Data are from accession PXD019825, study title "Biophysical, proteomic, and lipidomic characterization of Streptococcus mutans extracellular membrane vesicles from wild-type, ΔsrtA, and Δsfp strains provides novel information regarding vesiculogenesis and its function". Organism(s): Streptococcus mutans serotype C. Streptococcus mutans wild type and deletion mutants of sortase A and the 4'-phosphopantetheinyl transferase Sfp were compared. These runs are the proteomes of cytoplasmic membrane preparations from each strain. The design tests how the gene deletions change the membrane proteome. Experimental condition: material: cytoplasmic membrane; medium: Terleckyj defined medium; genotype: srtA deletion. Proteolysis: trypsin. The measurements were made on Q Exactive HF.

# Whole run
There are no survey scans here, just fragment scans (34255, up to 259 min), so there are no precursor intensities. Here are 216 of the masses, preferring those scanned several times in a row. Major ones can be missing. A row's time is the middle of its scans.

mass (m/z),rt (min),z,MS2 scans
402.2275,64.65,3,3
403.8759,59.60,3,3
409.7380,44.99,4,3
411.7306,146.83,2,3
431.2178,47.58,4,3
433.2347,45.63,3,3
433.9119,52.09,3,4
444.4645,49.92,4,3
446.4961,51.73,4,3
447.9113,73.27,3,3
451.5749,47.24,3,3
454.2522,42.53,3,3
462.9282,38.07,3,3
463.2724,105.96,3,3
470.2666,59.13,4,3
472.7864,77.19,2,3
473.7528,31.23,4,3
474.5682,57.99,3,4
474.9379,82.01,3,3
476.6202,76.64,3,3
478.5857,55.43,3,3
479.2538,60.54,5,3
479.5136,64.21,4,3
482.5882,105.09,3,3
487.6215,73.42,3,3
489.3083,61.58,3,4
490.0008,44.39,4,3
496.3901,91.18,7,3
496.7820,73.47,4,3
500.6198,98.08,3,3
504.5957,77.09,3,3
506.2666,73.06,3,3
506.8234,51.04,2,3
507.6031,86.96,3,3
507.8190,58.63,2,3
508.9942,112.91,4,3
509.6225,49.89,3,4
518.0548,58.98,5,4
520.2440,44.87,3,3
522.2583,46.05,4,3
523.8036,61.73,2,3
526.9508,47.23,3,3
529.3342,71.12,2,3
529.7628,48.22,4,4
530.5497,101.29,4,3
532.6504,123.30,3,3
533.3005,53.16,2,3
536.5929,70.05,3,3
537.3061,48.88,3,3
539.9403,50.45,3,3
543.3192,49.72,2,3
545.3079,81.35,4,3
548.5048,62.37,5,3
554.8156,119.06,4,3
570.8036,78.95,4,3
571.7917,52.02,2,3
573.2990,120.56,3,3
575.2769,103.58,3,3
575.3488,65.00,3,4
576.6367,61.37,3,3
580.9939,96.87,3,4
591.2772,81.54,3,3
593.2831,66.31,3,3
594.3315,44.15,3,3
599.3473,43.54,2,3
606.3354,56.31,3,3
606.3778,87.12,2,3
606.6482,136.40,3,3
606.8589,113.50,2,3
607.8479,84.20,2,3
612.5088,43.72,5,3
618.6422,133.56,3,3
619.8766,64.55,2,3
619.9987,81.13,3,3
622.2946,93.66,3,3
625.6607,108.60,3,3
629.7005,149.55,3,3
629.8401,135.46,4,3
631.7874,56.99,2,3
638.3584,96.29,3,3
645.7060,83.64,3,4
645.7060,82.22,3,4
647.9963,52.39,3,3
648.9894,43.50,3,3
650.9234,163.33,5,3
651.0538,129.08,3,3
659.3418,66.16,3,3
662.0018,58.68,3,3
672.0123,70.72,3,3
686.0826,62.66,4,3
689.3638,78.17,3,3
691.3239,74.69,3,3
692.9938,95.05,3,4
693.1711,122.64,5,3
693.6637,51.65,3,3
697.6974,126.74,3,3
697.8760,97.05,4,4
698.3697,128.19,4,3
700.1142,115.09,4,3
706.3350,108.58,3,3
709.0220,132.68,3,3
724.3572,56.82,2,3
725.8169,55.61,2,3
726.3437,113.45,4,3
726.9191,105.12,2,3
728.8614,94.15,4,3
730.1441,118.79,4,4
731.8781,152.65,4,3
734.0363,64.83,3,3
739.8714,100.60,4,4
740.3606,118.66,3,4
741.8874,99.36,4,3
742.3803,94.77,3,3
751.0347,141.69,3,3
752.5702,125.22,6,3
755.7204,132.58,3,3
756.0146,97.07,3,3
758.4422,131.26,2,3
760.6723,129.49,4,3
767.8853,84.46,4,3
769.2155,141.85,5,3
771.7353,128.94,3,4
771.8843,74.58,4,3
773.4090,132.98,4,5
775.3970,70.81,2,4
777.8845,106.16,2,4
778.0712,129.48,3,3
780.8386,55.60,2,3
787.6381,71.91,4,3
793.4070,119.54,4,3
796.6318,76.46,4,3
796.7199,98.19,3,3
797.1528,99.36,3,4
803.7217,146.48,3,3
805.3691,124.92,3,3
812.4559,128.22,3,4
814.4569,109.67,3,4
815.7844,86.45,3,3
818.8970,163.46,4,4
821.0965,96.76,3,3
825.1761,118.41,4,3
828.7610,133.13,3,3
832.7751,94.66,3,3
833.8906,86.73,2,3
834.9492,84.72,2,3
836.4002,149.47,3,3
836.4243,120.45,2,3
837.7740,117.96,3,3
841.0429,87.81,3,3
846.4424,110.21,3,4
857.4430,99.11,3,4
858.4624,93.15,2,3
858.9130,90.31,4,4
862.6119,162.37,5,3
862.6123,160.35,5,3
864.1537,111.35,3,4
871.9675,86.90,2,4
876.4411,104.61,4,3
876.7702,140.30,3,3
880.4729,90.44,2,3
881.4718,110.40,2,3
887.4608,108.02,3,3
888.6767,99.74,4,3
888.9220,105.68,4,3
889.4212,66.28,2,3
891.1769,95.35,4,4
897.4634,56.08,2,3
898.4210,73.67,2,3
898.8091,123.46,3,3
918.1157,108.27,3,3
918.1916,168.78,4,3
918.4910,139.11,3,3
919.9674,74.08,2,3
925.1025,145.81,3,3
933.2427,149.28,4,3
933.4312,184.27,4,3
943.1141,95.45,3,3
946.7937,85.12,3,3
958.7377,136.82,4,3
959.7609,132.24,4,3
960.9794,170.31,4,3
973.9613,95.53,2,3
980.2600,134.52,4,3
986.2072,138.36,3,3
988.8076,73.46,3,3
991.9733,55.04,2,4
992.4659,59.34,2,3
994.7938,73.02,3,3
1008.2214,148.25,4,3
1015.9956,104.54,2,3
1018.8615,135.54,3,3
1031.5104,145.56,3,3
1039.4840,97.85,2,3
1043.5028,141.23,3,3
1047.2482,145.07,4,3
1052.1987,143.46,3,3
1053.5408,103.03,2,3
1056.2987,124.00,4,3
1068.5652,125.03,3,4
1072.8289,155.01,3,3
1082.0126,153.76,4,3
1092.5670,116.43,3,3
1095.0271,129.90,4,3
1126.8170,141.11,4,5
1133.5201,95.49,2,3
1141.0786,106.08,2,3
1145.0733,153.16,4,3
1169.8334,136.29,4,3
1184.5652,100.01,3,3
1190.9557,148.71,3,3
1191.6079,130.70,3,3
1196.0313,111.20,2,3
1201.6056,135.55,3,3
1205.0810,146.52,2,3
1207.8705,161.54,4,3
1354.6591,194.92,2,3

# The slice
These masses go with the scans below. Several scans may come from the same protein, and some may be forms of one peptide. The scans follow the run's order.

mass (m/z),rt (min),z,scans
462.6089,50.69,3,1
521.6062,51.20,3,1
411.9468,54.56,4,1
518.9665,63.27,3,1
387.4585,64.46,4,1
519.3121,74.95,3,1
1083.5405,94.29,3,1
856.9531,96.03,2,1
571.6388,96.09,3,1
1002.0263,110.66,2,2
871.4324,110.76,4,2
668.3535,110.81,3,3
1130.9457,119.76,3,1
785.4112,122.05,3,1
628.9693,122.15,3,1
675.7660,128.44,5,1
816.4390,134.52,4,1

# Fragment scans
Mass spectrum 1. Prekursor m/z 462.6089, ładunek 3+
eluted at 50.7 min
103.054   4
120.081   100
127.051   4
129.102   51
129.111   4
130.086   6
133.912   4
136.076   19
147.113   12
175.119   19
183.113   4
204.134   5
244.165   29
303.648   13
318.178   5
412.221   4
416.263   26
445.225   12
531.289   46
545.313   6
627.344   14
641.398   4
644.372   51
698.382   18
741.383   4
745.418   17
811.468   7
Possible peptides: {"VKVSNLTLDQLR": "good, 90%"}
Peaks accounted for:
103.054   4 "?"
120.081   100 "?"
127.051   4 "?"
129.102   51 "?"
129.111   4 "?"
130.086   6 "?"
133.912   4 "?"
136.076   19 "?"
147.113   12 "?"
175.119   19 "y1"
183.113   4 "?"
204.134   5 "?"
244.165   29 "?"
303.648   13 "?"
318.178   5 "?"
412.221   4 "?"
416.263   26 "y3"
445.225   12 "?"
531.289   46 "y4"
545.313   6 "?"
627.344   14 "y5-NH3"
641.398   4 "b6"
644.372   51 "y5"
698.382   18 "?"
741.383   4 "?"
745.418   17 "y6"
811.468   7 "?"

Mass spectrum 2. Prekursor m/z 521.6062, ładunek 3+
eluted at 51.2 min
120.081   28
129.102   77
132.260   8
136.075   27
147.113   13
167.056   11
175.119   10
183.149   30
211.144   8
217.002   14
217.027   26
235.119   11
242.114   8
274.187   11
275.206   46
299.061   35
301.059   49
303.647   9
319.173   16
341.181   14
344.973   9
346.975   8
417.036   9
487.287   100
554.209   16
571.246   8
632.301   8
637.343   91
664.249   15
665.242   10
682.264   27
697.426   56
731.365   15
Possible peptides: {"QMFM(ox)QLAPIPDKK": "fair, 65%", "QM(ox)FMQLAPIPDKK": "speculative, 35%"}
Peaks accounted for under the best match:
120.081   28 "F immonium"
129.102   77 "y1-H2O"
132.260   8 "?"
136.075   27 "?"
147.113   13 "y1"
167.056   11 "?"
175.119   10 "?"
183.149   30 "?"
211.144   8 "?"
217.002   14 "?"
217.027   26 "?"
235.119   11 "?"
242.114   8 "?"
274.187   11 "?"
275.206   46 "y2"
299.061   35 "?"
301.059   49 "?"
303.647   9 "?"
319.173   16 "?"
341.181   14 "internal PDK"
344.973   9 "?"
346.975   8 "?"
417.036   9 "?"
487.287   100 "y4"
554.209   16 "b4"
571.246   8 "?"
632.301   8 "?"
637.343   91 "?"
664.249   15 "b5-H2O"
665.242   10 "b5-NH3"
682.264   27 "b5"
697.426   56 "y6"
731.365   15 "?"

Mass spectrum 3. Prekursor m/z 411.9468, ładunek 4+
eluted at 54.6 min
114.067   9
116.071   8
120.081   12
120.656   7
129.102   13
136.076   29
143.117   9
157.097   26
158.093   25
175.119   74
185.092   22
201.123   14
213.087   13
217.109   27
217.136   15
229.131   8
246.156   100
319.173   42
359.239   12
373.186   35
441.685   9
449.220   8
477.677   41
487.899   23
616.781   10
Possible peptides: unassigned

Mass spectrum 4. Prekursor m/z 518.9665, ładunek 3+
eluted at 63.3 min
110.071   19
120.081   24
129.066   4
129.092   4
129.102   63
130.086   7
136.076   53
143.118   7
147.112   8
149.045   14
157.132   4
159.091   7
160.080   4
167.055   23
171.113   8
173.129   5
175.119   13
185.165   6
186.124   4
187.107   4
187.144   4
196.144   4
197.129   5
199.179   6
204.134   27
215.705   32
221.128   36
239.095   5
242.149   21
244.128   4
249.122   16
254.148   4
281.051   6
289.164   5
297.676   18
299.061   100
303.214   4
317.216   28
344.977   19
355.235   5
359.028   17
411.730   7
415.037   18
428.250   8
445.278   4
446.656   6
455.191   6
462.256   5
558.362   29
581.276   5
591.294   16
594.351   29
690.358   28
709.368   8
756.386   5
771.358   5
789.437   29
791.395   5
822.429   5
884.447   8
Possible peptides: none found

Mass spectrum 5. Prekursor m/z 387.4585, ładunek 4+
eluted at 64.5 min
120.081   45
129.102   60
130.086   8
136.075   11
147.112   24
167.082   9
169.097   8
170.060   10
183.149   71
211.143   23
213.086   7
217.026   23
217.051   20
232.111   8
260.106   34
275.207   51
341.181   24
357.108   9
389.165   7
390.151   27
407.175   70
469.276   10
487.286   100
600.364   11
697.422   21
Possible peptides: {"QMFMQLAPIPDKK": "firm, 99%"}
Peaks accounted for:
120.081   45 "F immonium"
129.102   60 "y1-H2O"
130.086   8 "y1-NH3"
136.075   11 "?"
147.112   24 "y1"
167.082   9 "?"
169.097   8 "internal AP"
170.060   10 "?"
183.149   71 "internal PI-CO"
211.143   23 "internal PI"
213.086   7 "internal PD"
217.026   23 "?"
217.051   20 "?"
232.111   8 "a2"
260.106   34 "b2"
275.207   51 "y2"
341.181   24 "internal PDK"
357.108   9 "?"
389.165   7 "b3-H2O"
390.151   27 "b3-NH3"
407.175   70 "b3"
469.276   10 "y4-H2O"
487.286   100 "y4"
600.364   11 "y5"
697.422   21 "y6"

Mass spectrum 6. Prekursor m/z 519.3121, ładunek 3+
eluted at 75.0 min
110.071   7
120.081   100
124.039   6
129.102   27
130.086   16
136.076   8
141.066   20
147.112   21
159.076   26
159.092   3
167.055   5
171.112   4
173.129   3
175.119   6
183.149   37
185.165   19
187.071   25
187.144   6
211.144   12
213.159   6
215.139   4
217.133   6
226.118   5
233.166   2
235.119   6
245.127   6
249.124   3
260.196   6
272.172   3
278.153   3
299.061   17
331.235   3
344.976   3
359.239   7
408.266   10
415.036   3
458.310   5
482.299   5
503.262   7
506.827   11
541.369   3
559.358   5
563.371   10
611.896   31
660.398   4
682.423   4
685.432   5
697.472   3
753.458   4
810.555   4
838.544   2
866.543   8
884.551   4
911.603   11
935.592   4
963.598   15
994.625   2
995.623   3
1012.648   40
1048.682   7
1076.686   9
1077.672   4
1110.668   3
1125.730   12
Possible peptides: {"GEFPITTLRPIAIK": "firm, 99%"}
Peaks accounted for:
110.071   7 "?"
120.081   100 "F immonium"
124.039   6 "?"
129.102   27 "y1-H2O"
130.086   16 "y1-NH3"
136.076   8 "?"
141.066   20 "?"
147.112   21 "y1"
159.076   26 "a2"
159.092   3 "?"
167.055   5 "?"
171.112   4 "?"
173.129   3 "?"
175.119   6 "?"
183.149   37 "internal PI-CO"
185.165   19 "?"
187.071   25 "b2"
187.144   6 "internal IT-CO"
211.144   12 "internal PI"
213.159   6 "?"
215.139   4 "internal IT"
217.133   6 "internal FP-CO"
226.118   5 "?"
233.166   2 "?"
235.119   6 "?"
245.127   6 "internal FP"
249.124   3 "?"
260.196   6 "y2"
272.172   3 "?"
278.153   3 "?"
299.061   17 "?"
331.235   3 "y3"
344.976   3 "?"
359.239   7 "?"
408.266   10 "y11^3"
415.036   3 "?"
458.310   5 "?"
482.299   5 "?"
503.262   7 "?"
506.827   11 "y9^2"
541.369   3 "y5"
559.358   5 "?"
563.371   10 "y10^2"
611.896   31 "y11^2"
660.398   4 "?"
682.423   4 "internal PITTLR"
685.432   5 "y12^2"
697.472   3 "y6"
753.458   4 "?"
810.555   4 "y7"
838.544   2 "?"
866.543   8 "?"
884.551   4 "?"
911.603   11 "y8"
935.592   4 "?"
963.598   15 "?"
994.625   2 "?"
995.623   3 "y9-NH3"
1012.648   40 "y9"
1048.682   7 "?"
1076.686   9 "?"
1077.672   4 "?"
1110.668   3 "?"
1125.730   12 "y10"

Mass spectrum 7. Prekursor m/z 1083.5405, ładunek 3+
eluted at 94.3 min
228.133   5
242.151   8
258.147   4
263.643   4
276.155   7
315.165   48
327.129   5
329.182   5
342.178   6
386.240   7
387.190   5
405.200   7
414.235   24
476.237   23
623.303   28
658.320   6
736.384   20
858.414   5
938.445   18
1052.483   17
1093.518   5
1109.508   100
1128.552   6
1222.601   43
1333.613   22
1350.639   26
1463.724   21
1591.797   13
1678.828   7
Possible peptides: {"TVNVQGGGSGTGLSQVQSGAIQIGNSDLFAEEK": "firm, 99%"}
Peaks accounted for:
228.133   5 "internal VQ"
242.151   8 "internal IQ"
258.147   4 "y2-H2O"
263.643   4 "?"
276.155   7 "y2"
315.165   48 "b3"
327.129   5 "?"
329.182   5 "internal LSQ"
342.178   6 "internal NVQ"
386.240   7 "a4"
387.190   5 "y3-H2O"
405.200   7 "y3"
414.235   24 "b4"
476.237   23 "y4"
623.303   28 "y5"
658.320   6 "?"
736.384   20 "y6"
858.414   5 "?"
938.445   18 "y8"
1052.483   17 "y9"
1093.518   5 "?"
1109.508   100 "y10"
1128.552   6 "b13"
1222.601   43 "y11"
1333.613   22 "y12-NH3"
1350.639   26 "y12"
1463.724   21 "y13"
1591.797   13 "y15"
1678.828   7 "y16"

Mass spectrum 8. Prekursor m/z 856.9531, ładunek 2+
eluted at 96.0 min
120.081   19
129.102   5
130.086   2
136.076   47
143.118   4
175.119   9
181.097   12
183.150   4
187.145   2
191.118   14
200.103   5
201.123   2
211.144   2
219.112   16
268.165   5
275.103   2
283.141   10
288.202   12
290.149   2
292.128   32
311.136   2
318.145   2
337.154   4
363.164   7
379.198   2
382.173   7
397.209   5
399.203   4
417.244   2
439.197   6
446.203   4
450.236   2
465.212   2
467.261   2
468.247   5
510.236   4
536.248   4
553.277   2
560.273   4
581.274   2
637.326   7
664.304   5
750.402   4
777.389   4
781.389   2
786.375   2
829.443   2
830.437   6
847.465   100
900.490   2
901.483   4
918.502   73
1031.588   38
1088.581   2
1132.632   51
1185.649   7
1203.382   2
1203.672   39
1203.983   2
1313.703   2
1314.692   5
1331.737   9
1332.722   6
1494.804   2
Possible peptides: {"AFYQATLAPLGYELR": "firm, 99%"}
Peaks accounted for:
120.081   19 "F immonium"
129.102   5 "?"
130.086   2 "?"
136.076   47 "Y immonium"
143.118   4 "?"
175.119   9 "y1"
181.097   12 "?"
183.150   4 "internal PL-CO"
187.145   2 "?"
191.118   14 "a2"
200.103   5 "internal QA"
201.123   2 "?"
211.144   2 "internal PL"
219.112   16 "b2"
268.165   5 "internal PLG"
275.103   2 "?"
283.141   10 "?"
288.202   12 "y2"
290.149   2 "?"
292.128   32 "internal YQ"
311.136   2 "internal FY"
318.145   2 "?"
337.154   4 "?"
363.164   7 "internal YQA"
379.198   2 "?"
382.173   7 "b3"
397.209   5 "?"
399.203   4 "?"
417.244   2 "y3"
439.197   6 "internal FYQ"
446.203   4 "?"
450.236   2 "?"
465.212   2 "?"
467.261   2 "?"
468.247   5 "?"
510.236   4 "b4"
536.248   4 "?"
553.277   2 "a5"
560.273   4 "internal PLGYE"
581.274   2 "b5"
637.326   7 "y5"
664.304   5 "b6-H2O"
750.402   4 "y6"
777.389   4 "b7-H2O"
781.389   2 "?"
786.375   2 "?"
829.443   2 "y7-H2O"
830.437   6 "y7-NH3"
847.465   100 "y7"
900.490   2 "y8-H2O"
901.483   4 "y8-NH3"
918.502   73 "y8"
1031.588   38 "y9"
1088.581   2 "?"
1132.632   51 "y10"
1185.649   7 "y11-H2O"
1203.382   2 "?"
1203.672   39 "y11"
1203.983   2 "?"
1313.703   2 "y12-H2O"
1314.692   5 "y12-NH3"
1331.737   9 "y12"
1332.722   6 "?"
1494.804   2 "y13"

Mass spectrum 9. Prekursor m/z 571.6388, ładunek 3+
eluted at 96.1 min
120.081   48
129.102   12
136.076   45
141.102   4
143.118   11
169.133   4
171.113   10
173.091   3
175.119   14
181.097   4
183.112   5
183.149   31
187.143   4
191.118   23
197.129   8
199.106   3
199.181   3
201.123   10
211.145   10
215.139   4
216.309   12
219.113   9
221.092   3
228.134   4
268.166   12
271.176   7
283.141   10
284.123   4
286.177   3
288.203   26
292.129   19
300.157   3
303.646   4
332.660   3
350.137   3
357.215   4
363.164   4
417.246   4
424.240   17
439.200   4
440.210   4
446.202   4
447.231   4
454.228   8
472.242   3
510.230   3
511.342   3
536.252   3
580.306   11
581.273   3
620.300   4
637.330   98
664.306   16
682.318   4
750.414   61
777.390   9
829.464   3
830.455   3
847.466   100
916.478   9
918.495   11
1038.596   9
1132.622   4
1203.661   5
The same neutral mass as scan 8, in a different charge state and at about the same time. Shared peaks include scan 8's y2, y3, y5, y6, y7, y8, y10 and y11.
Possible peptides: {"AFYQATLAPLGYELR": "firm, 99%"}
Peaks accounted for:
120.081   48 "F immonium"
129.102   12 "?"
136.076   45 "Y immonium"
141.102   4 "?"
143.118   11 "internal LG-CO"
169.133   4 "?"
171.113   10 "internal LG"
173.091   3 "internal AT"
175.119   14 "y1"
181.097   4 "?"
183.112   5 "?"
183.149   31 "internal PL-CO"
187.143   4 "internal TL-CO"
191.118   23 "a2"
197.129   8 "internal TL-H2O"
199.106   3 "?"
199.181   3 "?"
201.123   10 "?"
211.145   10 "internal PL"
215.139   4 "internal TL"
216.309   12 "?"
219.113   9 "b2"
221.092   3 "internal GY"
228.134   4 "?"
268.166   12 "internal PLG"
271.176   7 "y2-NH3"
283.141   10 "?"
284.123   4 "?"
286.177   3 "internal ATL"
288.203   26 "y2"
292.129   19 "internal YQ"
300.157   3 "?"
303.646   4 "?"
332.660   3 "?"
350.137   3 "internal GYE"
357.215   4 "internal ATLA"
363.164   4 "internal YQA"
417.246   4 "y3"
424.240   17 "y7^2"
439.200   4 "internal FYQ"
440.210   4 "?"
446.202   4 "?"
447.231   4 "?"
454.228   8 "?"
472.242   3 "?"
510.230   3 "b4"
511.342   3 "?"
536.252   3 "?"
580.306   11 "y4"
581.273   3 "b5"
620.300   4 "y5-NH3"
637.330   98 "y5"
664.306   16 "b6-H2O"
682.318   4 "b6"
750.414   61 "y6"
777.390   9 "b7-H2O"
829.464   3 "y7-H2O"
830.455   3 "?"
847.466   100 "y7"
916.478   9 "?"
918.495   11 "y8"
1038.596   9 "?"
1132.622   4 "y10"
1203.661   5 "y11"

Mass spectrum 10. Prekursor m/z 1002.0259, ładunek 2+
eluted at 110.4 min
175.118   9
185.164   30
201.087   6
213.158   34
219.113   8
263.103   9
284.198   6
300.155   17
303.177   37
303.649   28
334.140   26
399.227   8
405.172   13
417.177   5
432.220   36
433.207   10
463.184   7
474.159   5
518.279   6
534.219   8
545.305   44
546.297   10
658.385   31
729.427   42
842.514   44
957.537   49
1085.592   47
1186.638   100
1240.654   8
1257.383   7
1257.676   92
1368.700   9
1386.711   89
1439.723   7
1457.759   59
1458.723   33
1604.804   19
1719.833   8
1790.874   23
Possible peptides: {"VLADFAEATQDIAIIEQR": "firm, 99%"}
Peaks accounted for:
175.118   9 "y1"
185.164   30 "a2"
201.087   6 "internal AE"
213.158   34 "b2"
219.113   8 "internal FA"
263.103   9 "internal DF"
284.198   6 "b3"
300.155   17 "internal LAD"
303.177   37 "y2"
303.649   28 "?"
334.140   26 "internal ADF"
399.227   8 "b4"
405.172   13 "?"
417.177   5 "?"
432.220   36 "y3"
433.207   10 "?"
463.184   7 "internal DFAE"
474.159   5 "?"
518.279   6 "?"
534.219   8 "?"
545.305   44 "y4"
546.297   10 "b5"
658.385   31 "y5"
729.427   42 "y6"
842.514   44 "y7"
957.537   49 "y8"
1085.592   47 "y9"
1186.638   100 "y10"
1240.654   8 "y11-NH3"
1257.383   7 "?"
1257.676   92 "y11"
1368.700   9 "y12-H2O"
1386.711   89 "y12"
1439.723   7 "y13-H2O"
1457.759   59 "y13"
1458.723   33 "b14"
1604.804   19 "y14"
1719.833   8 "y15"
1790.874   23 "y16"

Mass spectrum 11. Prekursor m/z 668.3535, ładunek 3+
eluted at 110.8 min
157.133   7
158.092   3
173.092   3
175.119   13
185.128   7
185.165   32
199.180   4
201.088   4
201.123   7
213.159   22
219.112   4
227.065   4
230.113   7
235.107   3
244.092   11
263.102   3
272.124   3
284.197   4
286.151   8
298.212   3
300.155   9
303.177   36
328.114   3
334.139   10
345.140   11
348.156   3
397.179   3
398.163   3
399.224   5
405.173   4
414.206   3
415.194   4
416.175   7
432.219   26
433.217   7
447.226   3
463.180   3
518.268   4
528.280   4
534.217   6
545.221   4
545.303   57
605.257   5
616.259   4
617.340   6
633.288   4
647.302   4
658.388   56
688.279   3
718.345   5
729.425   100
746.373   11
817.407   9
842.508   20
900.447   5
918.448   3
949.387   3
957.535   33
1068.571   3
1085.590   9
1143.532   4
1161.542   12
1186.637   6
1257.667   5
The same neutral mass as scan 10, in a different charge state and at about the same time. Recurring here: scan 10's y4, y5, y6, y7, y8, y9, y10 and y11.
Possible peptides: {"VLADFAEATQDIAIIEQR": "firm, 99%"}
Peaks accounted for:
157.133   7 "internal LA-CO"
158.092   3 "y1-NH3"
173.092   3 "internal AT"
175.119   13 "y1"
185.128   7 "internal LA"
185.165   32 "a2"
199.180   4 "?"
201.088   4 "internal AE"
201.123   7 "?"
213.159   22 "b2"
219.112   4 "internal FA"
227.065   4 "?"
230.113   7 "internal TQ"
235.107   3 "internal DF-CO"
244.092   11 "internal QD"
263.102   3 "internal DF"
272.124   3 "internal AEA"
284.197   4 "b3"
286.151   8 "y2-NH3"
298.212   3 "internal IAI"
300.155   9 "internal LAD"
303.177   36 "y2"
328.114   3 "?"
334.139   10 "internal ADF"
345.140   11 "internal TQD"
348.156   3 "internal FAE"
397.179   3 "?"
398.163   3 "?"
399.224   5 "b4"
405.173   4 "?"
414.206   3 "y3-H2O"
415.194   4 "y3-NH3"
416.175   7 "internal ATQD"
432.219   26 "y3"
433.217   7 "?"
447.226   3 "internal LADF"
463.180   3 "internal DFAE"
518.268   4 "?"
528.280   4 "b5-H2O"
534.217   6 "?"
545.221   4 "?"
545.303   57 "y4"
605.257   5 "?"
616.259   4 "?"
617.340   6 "?"
633.288   4 "?"
647.302   4 "?"
658.388   56 "y5"
688.279   3 "?"
718.345   5 "?"
729.425   100 "y6"
746.373   11 "b7"
817.407   9 "b8"
842.508   20 "y7"
900.447   5 "b9-H2O"
918.448   3 "b9"
949.387   3 "?"
957.535   33 "y8"
1068.571   3 "y9-NH3"
1085.590   9 "y9"
1143.532   4 "b11-H2O"
1161.542   12 "b11"
1186.637   6 "y10"
1257.667   5 "y11"

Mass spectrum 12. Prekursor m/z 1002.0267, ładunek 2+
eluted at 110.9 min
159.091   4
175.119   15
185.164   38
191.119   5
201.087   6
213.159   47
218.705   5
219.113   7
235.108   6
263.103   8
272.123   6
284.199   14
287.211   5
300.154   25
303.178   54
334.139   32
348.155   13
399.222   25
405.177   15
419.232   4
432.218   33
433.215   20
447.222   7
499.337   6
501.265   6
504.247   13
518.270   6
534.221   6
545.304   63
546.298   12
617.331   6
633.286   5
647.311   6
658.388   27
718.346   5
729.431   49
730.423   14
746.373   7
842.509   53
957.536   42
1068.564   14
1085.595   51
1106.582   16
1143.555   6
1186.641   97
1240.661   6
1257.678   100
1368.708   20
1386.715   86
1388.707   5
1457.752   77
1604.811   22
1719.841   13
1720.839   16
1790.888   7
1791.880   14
The same neutral mass as scan 11, in a different charge state and at about the same time. The peaks in common include scan 11's y4, y5, y6, y7, y8, y9, y10 and y11.
Possible peptides: {"VLADFAEATQDIAIIEQR": "firm, 99%"}
Peaks accounted for:
159.091   4 "?"
175.119   15 "y1"
185.164   38 "a2"
191.119   5 "internal FA-CO"
201.087   6 "internal AE"
213.159   47 "b2"
218.705   5 "?"
219.113   7 "internal FA"
235.108   6 "internal DF-CO"
263.103   8 "internal DF"
272.123   6 "internal AEA"
284.199   14 "b3"
287.211   5 "?"
300.154   25 "internal LAD"
303.178   54 "y2"
334.139   32 "internal ADF"
348.155   13 "internal FAE"
399.222   25 "b4"
405.177   15 "internal ADFA"
419.232   4 "?"
432.218   33 "y3"
433.215   20 "?"
447.222   7 "internal LADF"
499.337   6 "?"
501.265   6 "?"
504.247   13 "?"
518.270   6 "?"
534.221   6 "?"
545.304   63 "y4"
546.298   12 "b5"
617.331   6 "b6"
633.286   5 "?"
647.311   6 "?"
658.388   27 "y5"
718.346   5 "?"
729.431   49 "y6"
730.423   14 "?"
746.373   7 "b7"
842.509   53 "y7"
957.536   42 "y8"
1068.564   14 "y9-NH3"
1085.595   51 "y9"
1106.582   16 "?"
1143.555   6 "?"
1186.641   97 "y10"
1240.661   6 "y11-NH3"
1257.678   100 "y11"
1368.708   20 "y12-H2O"
1386.715   86 "y12"
1388.707   5 "?"
1457.752   77 "y13"
1604.811   22 "y14"
1719.841   13 "y15"
1720.839   16 "y15 isotope"
1790.888   7 "y16"
1791.880   14 "y16 isotope"

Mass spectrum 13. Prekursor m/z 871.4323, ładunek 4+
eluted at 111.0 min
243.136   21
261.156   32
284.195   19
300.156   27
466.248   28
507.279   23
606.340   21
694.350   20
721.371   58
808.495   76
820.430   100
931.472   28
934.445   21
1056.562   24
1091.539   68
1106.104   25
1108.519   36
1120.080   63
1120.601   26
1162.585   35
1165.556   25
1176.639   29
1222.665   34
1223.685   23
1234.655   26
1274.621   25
Possible peptides: {"EFKNIEGLEVGQEITVEQFEAGDVVDVTGTTK selected as M+1": "speculative, 30%", "EFKNIEGLEVGQ(deam)EITVEQFEAGDVVDVTGTTK": "speculative, 10%", "EFKNIEGLEVGQEITVEQ(deam)FEAGDVVDVTGTTK": "speculative, 10%", "EFKN(deam)IEGLEVGQEITVEQFEAGDVVDVTGTTK": "speculative, 5%"}
Peaks accounted for under the best match:
243.136   21 "?"
261.156   32 "?"
284.195   19 "?"
300.156   27 "?"
466.248   28 "b8^2"
507.279   23 "y5"
606.340   21 "y6"
694.350   20 "?"
721.371   58 "y7"
808.495   76 "?"
820.430   100 "y8"
931.472   28 "b8"
934.445   21 "?"
1056.562   24 "?"
1091.539   68 "y11"
1106.104   25 "?"
1108.519   36 "?"
1120.080   63 "?"
1120.601   26 "?"
1162.585   35 "y12"
1165.556   25 "?"
1176.639   29 "?"
1222.665   34 "?"
1223.685   23 "?"
1234.655   26 "?"
1274.621   25 "y13-NH3"

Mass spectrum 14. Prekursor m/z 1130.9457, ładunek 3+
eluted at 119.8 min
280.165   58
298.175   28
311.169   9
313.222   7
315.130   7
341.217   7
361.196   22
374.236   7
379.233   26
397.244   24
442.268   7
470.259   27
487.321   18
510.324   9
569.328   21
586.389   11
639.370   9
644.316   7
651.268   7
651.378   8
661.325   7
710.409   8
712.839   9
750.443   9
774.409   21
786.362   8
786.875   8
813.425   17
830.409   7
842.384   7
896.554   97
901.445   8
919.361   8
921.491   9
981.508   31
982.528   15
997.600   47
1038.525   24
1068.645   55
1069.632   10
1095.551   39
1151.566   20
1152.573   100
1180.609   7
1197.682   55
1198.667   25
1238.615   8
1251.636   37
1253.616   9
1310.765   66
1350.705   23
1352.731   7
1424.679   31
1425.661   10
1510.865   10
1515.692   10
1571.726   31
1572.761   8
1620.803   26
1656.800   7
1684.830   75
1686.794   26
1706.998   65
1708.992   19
Possible peptides: {"KVGM(ox)TQIFTESGEFIPVTVIEATPNVVLQVK": "firm, 99%"}
Peaks accounted for:
280.165   58 "internal PVT-H2O"
298.175   28 "internal PVT"
311.169   9 "internal PNV"
313.222   7 "?"
315.130   7 "?"
341.217   7 "internal VLQ"
361.196   22 "?"
374.236   7 "y3"
379.233   26 "?"
397.244   24 "internal PVTV"
442.268   7 "?"
470.259   27 "?"
487.321   18 "y4"
510.324   9 "internal PVTVI"
569.328   21 "?"
586.389   11 "y5"
639.370   9 "internal PVTVIE"
644.316   7 "b6-NH3"
651.268   7 "?"
651.378   8 "internal PNVVLQ"
661.325   7 "b6"
710.409   8 "?"
712.839   9 "b13^2"
750.443   9 "?"
774.409   21 "b7"
786.362   8 "b14^2"
786.875   8 "?"
813.425   17 "?"
830.409   7 "?"
842.384   7 "?"
896.554   97 "y8"
901.445   8 "?"
919.361   8 "?"
921.491   9 "b8"
981.508   31 "?"
982.528   15 "?"
997.600   47 "y9"
1038.525   24 "?"
1068.645   55 "y10"
1069.632   10 "?"
1095.551   39 "?"
1151.566   20 "b10"
1152.573   100 "?"
1180.609   7 "?"
1197.682   55 "y11"
1198.667   25 "?"
1238.615   8 "b11"
1251.636   37 "?"
1253.616   9 "?"
1310.765   66 "y12"
1350.705   23 "?"
1352.731   7 "?"
1424.679   31 "b13"
1425.661   10 "?"
1510.865   10 "y14"
1515.692   10 "?"
1571.726   31 "b14"
1572.761   8 "?"
1620.803   26 "?"
1656.800   7 "?"
1684.830   75 "b15"
1686.794   26 "?"
1706.998   65 "y16"
1708.992   19 "?"

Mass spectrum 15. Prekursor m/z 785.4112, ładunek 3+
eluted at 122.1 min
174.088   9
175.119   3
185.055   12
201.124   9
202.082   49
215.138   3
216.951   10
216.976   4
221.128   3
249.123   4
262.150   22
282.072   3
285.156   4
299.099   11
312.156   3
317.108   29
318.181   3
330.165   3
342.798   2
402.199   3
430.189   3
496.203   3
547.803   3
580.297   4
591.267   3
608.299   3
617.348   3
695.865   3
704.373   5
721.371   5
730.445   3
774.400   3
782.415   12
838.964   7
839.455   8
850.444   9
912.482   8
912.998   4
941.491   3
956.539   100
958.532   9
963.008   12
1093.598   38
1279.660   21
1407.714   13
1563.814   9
Possible peptides: {"NSDITFLGVQWHPELLLESR": "firm, 99%"}
Peaks accounted for:
174.088   9 "a2"
175.119   3 "y1"
185.055   12 "b2-NH3"
201.124   9 "?"
202.082   49 "b2"
215.138   3 "internal IT"
216.951   10 "?"
216.976   4 "?"
221.128   3 "internal TF-CO"
249.123   4 "internal TF"
262.150   22 "y2"
282.072   3 "?"
285.156   4 "internal GVQ"
299.099   11 "b3-H2O"
312.156   3 "internal DIT-H2O"
317.108   29 "b3"
318.181   3 "internal FLG"
330.165   3 "internal DIT"
342.798   2 "?"
402.199   3 "a4"
430.189   3 "b4"
496.203   3 "?"
547.803   3 "?"
580.297   4 "?"
591.267   3 "?"
608.299   3 "?"
617.348   3 "?"
695.865   3 "y11-NH3^2"
704.373   5 "y11^2"
721.371   5 "?"
730.445   3 "y6"
774.400   3 "?"
782.415   12 "y13^2"
838.964   7 "y14^2"
839.455   8 "?"
850.444   9 "?"
912.482   8 "y15^2"
912.998   4 "?"
941.491   3 "?"
956.539   100 "y8"
958.532   9 "?"
963.008   12 "y16^2"
1093.598   38 "y9"
1279.660   21 "y10"
1407.714   13 "y11"
1563.814   9 "y13"

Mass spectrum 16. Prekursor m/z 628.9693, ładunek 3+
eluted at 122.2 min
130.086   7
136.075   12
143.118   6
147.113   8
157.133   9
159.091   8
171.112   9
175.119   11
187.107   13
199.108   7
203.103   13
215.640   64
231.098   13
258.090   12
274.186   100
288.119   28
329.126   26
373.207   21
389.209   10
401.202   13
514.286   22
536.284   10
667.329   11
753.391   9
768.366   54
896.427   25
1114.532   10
Possible peptides: {"TEGLLPC(cam)AFQTMFDVR": "firm, 99%"}
Peaks accounted for:
130.086   7 "?"
136.075   12 "?"
143.118   6 "internal GL-CO"
147.113   8 "?"
157.133   9 "?"
159.091   8 "?"
171.112   9 "internal GL"
175.119   11 "y1"
187.107   13 "?"
199.108   7 "?"
203.103   13 "a2"
215.640   64 "?"
231.098   13 "b2"
258.090   12 "internal PC(cam)"
274.186   100 "y2"
288.119   28 "b3"
329.126   26 "internal PC(cam)A"
373.207   21 "a4"
389.209   10 "y3"
401.202   13 "b4"
514.286   22 "b5"
536.284   10 "y4"
667.329   11 "y5"
753.391   9 "?"
768.366   54 "y6"
896.427   25 "y7"
1114.532   10 "y9"

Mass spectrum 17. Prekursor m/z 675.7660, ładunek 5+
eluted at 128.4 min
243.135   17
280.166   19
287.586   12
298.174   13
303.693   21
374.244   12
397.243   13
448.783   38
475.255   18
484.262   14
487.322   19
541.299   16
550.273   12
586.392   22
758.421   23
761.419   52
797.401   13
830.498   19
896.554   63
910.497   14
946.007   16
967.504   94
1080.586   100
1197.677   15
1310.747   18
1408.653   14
Relative to scan 14, this peptide measures about 16.02 Da lighter. Recurring here: scan 14's y3, y4, y5, y8, y11 and y12. Shifted by that mass: scan 14's b13 to 1408.653.
Possible peptides: {"KVGMTQIFTESGEFIPVTVIEATPNVVLQVK": "good, 90%"}
Peaks accounted for:
243.135   17 "internal IE"
280.166   19 "internal PVT-H2O"
287.586   12 "?"
298.174   13 "internal PVT"
303.693   21 "?"
374.244   12 "y3"
397.243   13 "internal PVTV"
448.783   38 "y8^2"
475.255   18 "?"
484.262   14 "?"
487.322   19 "y4"
541.299   16 "?"
550.273   12 "?"
586.392   22 "y5"
758.421   23 "b7"
761.419   52 "?"
797.401   13 "?"
830.498   19 "?"
896.554   63 "y8"
910.497   14 "?"
946.007   16 "?"
967.504   94 "?"
1080.586   100 "b20-H2O^2"
1197.677   15 "y11"
1310.747   18 "y12"
1408.653   14 "b13"

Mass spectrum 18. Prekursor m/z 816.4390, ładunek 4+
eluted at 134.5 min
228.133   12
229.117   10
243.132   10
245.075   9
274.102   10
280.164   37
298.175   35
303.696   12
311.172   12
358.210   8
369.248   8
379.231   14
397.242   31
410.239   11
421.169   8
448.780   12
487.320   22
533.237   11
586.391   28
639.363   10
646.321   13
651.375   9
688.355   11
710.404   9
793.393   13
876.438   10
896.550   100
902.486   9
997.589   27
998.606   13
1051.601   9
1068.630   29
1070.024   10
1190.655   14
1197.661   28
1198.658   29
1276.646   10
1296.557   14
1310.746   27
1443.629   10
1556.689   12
Against scan 14, the neutral mass is about 128.09 Da lighter. Recurring here: that scan's y4, y5, y8, y9, y10, y11 and y12. Moved by the same mass: that scan's b6 to 533.237 (b5 here), b7 to 646.321 (b6 here), b8 to 793.393 (b7 here), b14 to 1443.629 (b13 here).
Possible peptides: {"VGM(ox)TQIFTESGEFIPVTVIEATPNVVLQVK": "good, 90%"}
Peaks accounted for:
228.133   12 "internal QV"
229.117   10 "?"
243.132   10 "internal IE"
245.075   9 "?"
274.102   10 "internal ESG"
280.164   37 "internal PVT-H2O"
298.175   35 "internal PVT"
303.696   12 "?"
311.172   12 "?"
358.210   8 "internal FIP"
369.248   8 "?"
379.231   14 "?"
397.242   31 "internal PVTV"
410.239   11 "internal PNVV"
421.169   8 "internal SGEF"
448.780   12 "y8^2"
487.320   22 "y4"
533.237   11 "b5"
586.391   28 "y5"
639.363   10 "internal PVTVIE"
646.321   13 "b6"
651.375   9 "internal PNVVLQ"
688.355   11 "?"
710.404   9 "?"
793.393   13 "b7"
876.438   10 "b8-H2O"
896.550   100 "y8"
902.486   9 "?"
997.589   27 "y9"
998.606   13 "?"
1051.601   9 "y10-NH3"
1068.630   29 "y10"
1070.024   10 "?"
1190.655   14 "?"
1197.661   28 "y11"
1198.658   29 "y11 isotope"
1276.646   10 "?"
1296.557   14 "b12"
1310.746   27 "y12"
1443.629   10 "b13"
1556.689   12 "b14"

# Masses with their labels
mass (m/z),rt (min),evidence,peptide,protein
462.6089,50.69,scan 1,VKVSNLTLDQLR,Phosphate-binding protein (A0AAX1K3K2)
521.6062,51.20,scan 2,QMFM(ox)QLAPIPDKK (site uncertain),infC
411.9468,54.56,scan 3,unlabelled,-
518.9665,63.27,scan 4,unlabelled,-
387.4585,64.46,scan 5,QMFMQLAPIPDKK,infC
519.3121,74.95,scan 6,GEFPITTLRPIAIK,thyA
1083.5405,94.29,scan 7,TVNVQGGGSGTGLSQVQSGAIQIGNSDLFAEEK,Phosphate-binding protein (A0AAX1K3K2)
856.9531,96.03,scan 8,AFYQATLAPLGYELR,VOC domain-containing protein (Q8DSS8)
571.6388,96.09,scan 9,AFYQATLAPLGYELR,VOC domain-containing protein (Q8DSS8)
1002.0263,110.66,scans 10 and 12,VLADFAEATQDIAIIEQR,infC
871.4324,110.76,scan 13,EFKNIEGLEVGQEITVEQFEAGDVVDVTGTTK selected as M+1 (only a guess),"rplC, if the peptide is right"
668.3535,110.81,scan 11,VLADFAEATQDIAIIEQR,infC
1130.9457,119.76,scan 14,KVGM(ox)TQIFTESGEFIPVTVIEATPNVVLQVK,rplC
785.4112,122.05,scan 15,NSDITFLGVQWHPELLLESR,Gamma-glutamyl-gamma-aminobutyrate hydrolase family protein (A0AAX1K3U5)
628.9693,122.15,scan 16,TEGLLPC(cam)AFQTMFDVR,a variant or close relative of thyA
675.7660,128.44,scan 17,KVGMTQIFTESGEFIPVTVIEATPNVVLQVK,rplC
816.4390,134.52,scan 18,VGM(ox)TQIFTESGEFIPVTVIEATPNVVLQVK,rplC

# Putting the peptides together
- Scans 1 and 7: 2 peptides of Phosphate-binding protein (IGS65_002585, A0AAX1K3K2). These scans cover residues 59-91 and 117-128 of its 287 residues.
- Scans 2, 5, 10, 11 and 12: 2 peptides of Translation initiation factor IF-3 (infC, Q8DV22). These scans cover residues 140-157 and 164-176 of its 176 residues.
- Scans 6 and 16: 2 peptides of Thymidylate synthase (thyA, Q8DUI4) or of its close relatives.
- Scans 14, 17 and 18: 2 peptides of Large ribosomal subunit protein uL3 (rplC, Q8DS16). These scans cover residues 9-39 of its 208 residues. Scan 13 may belong here too.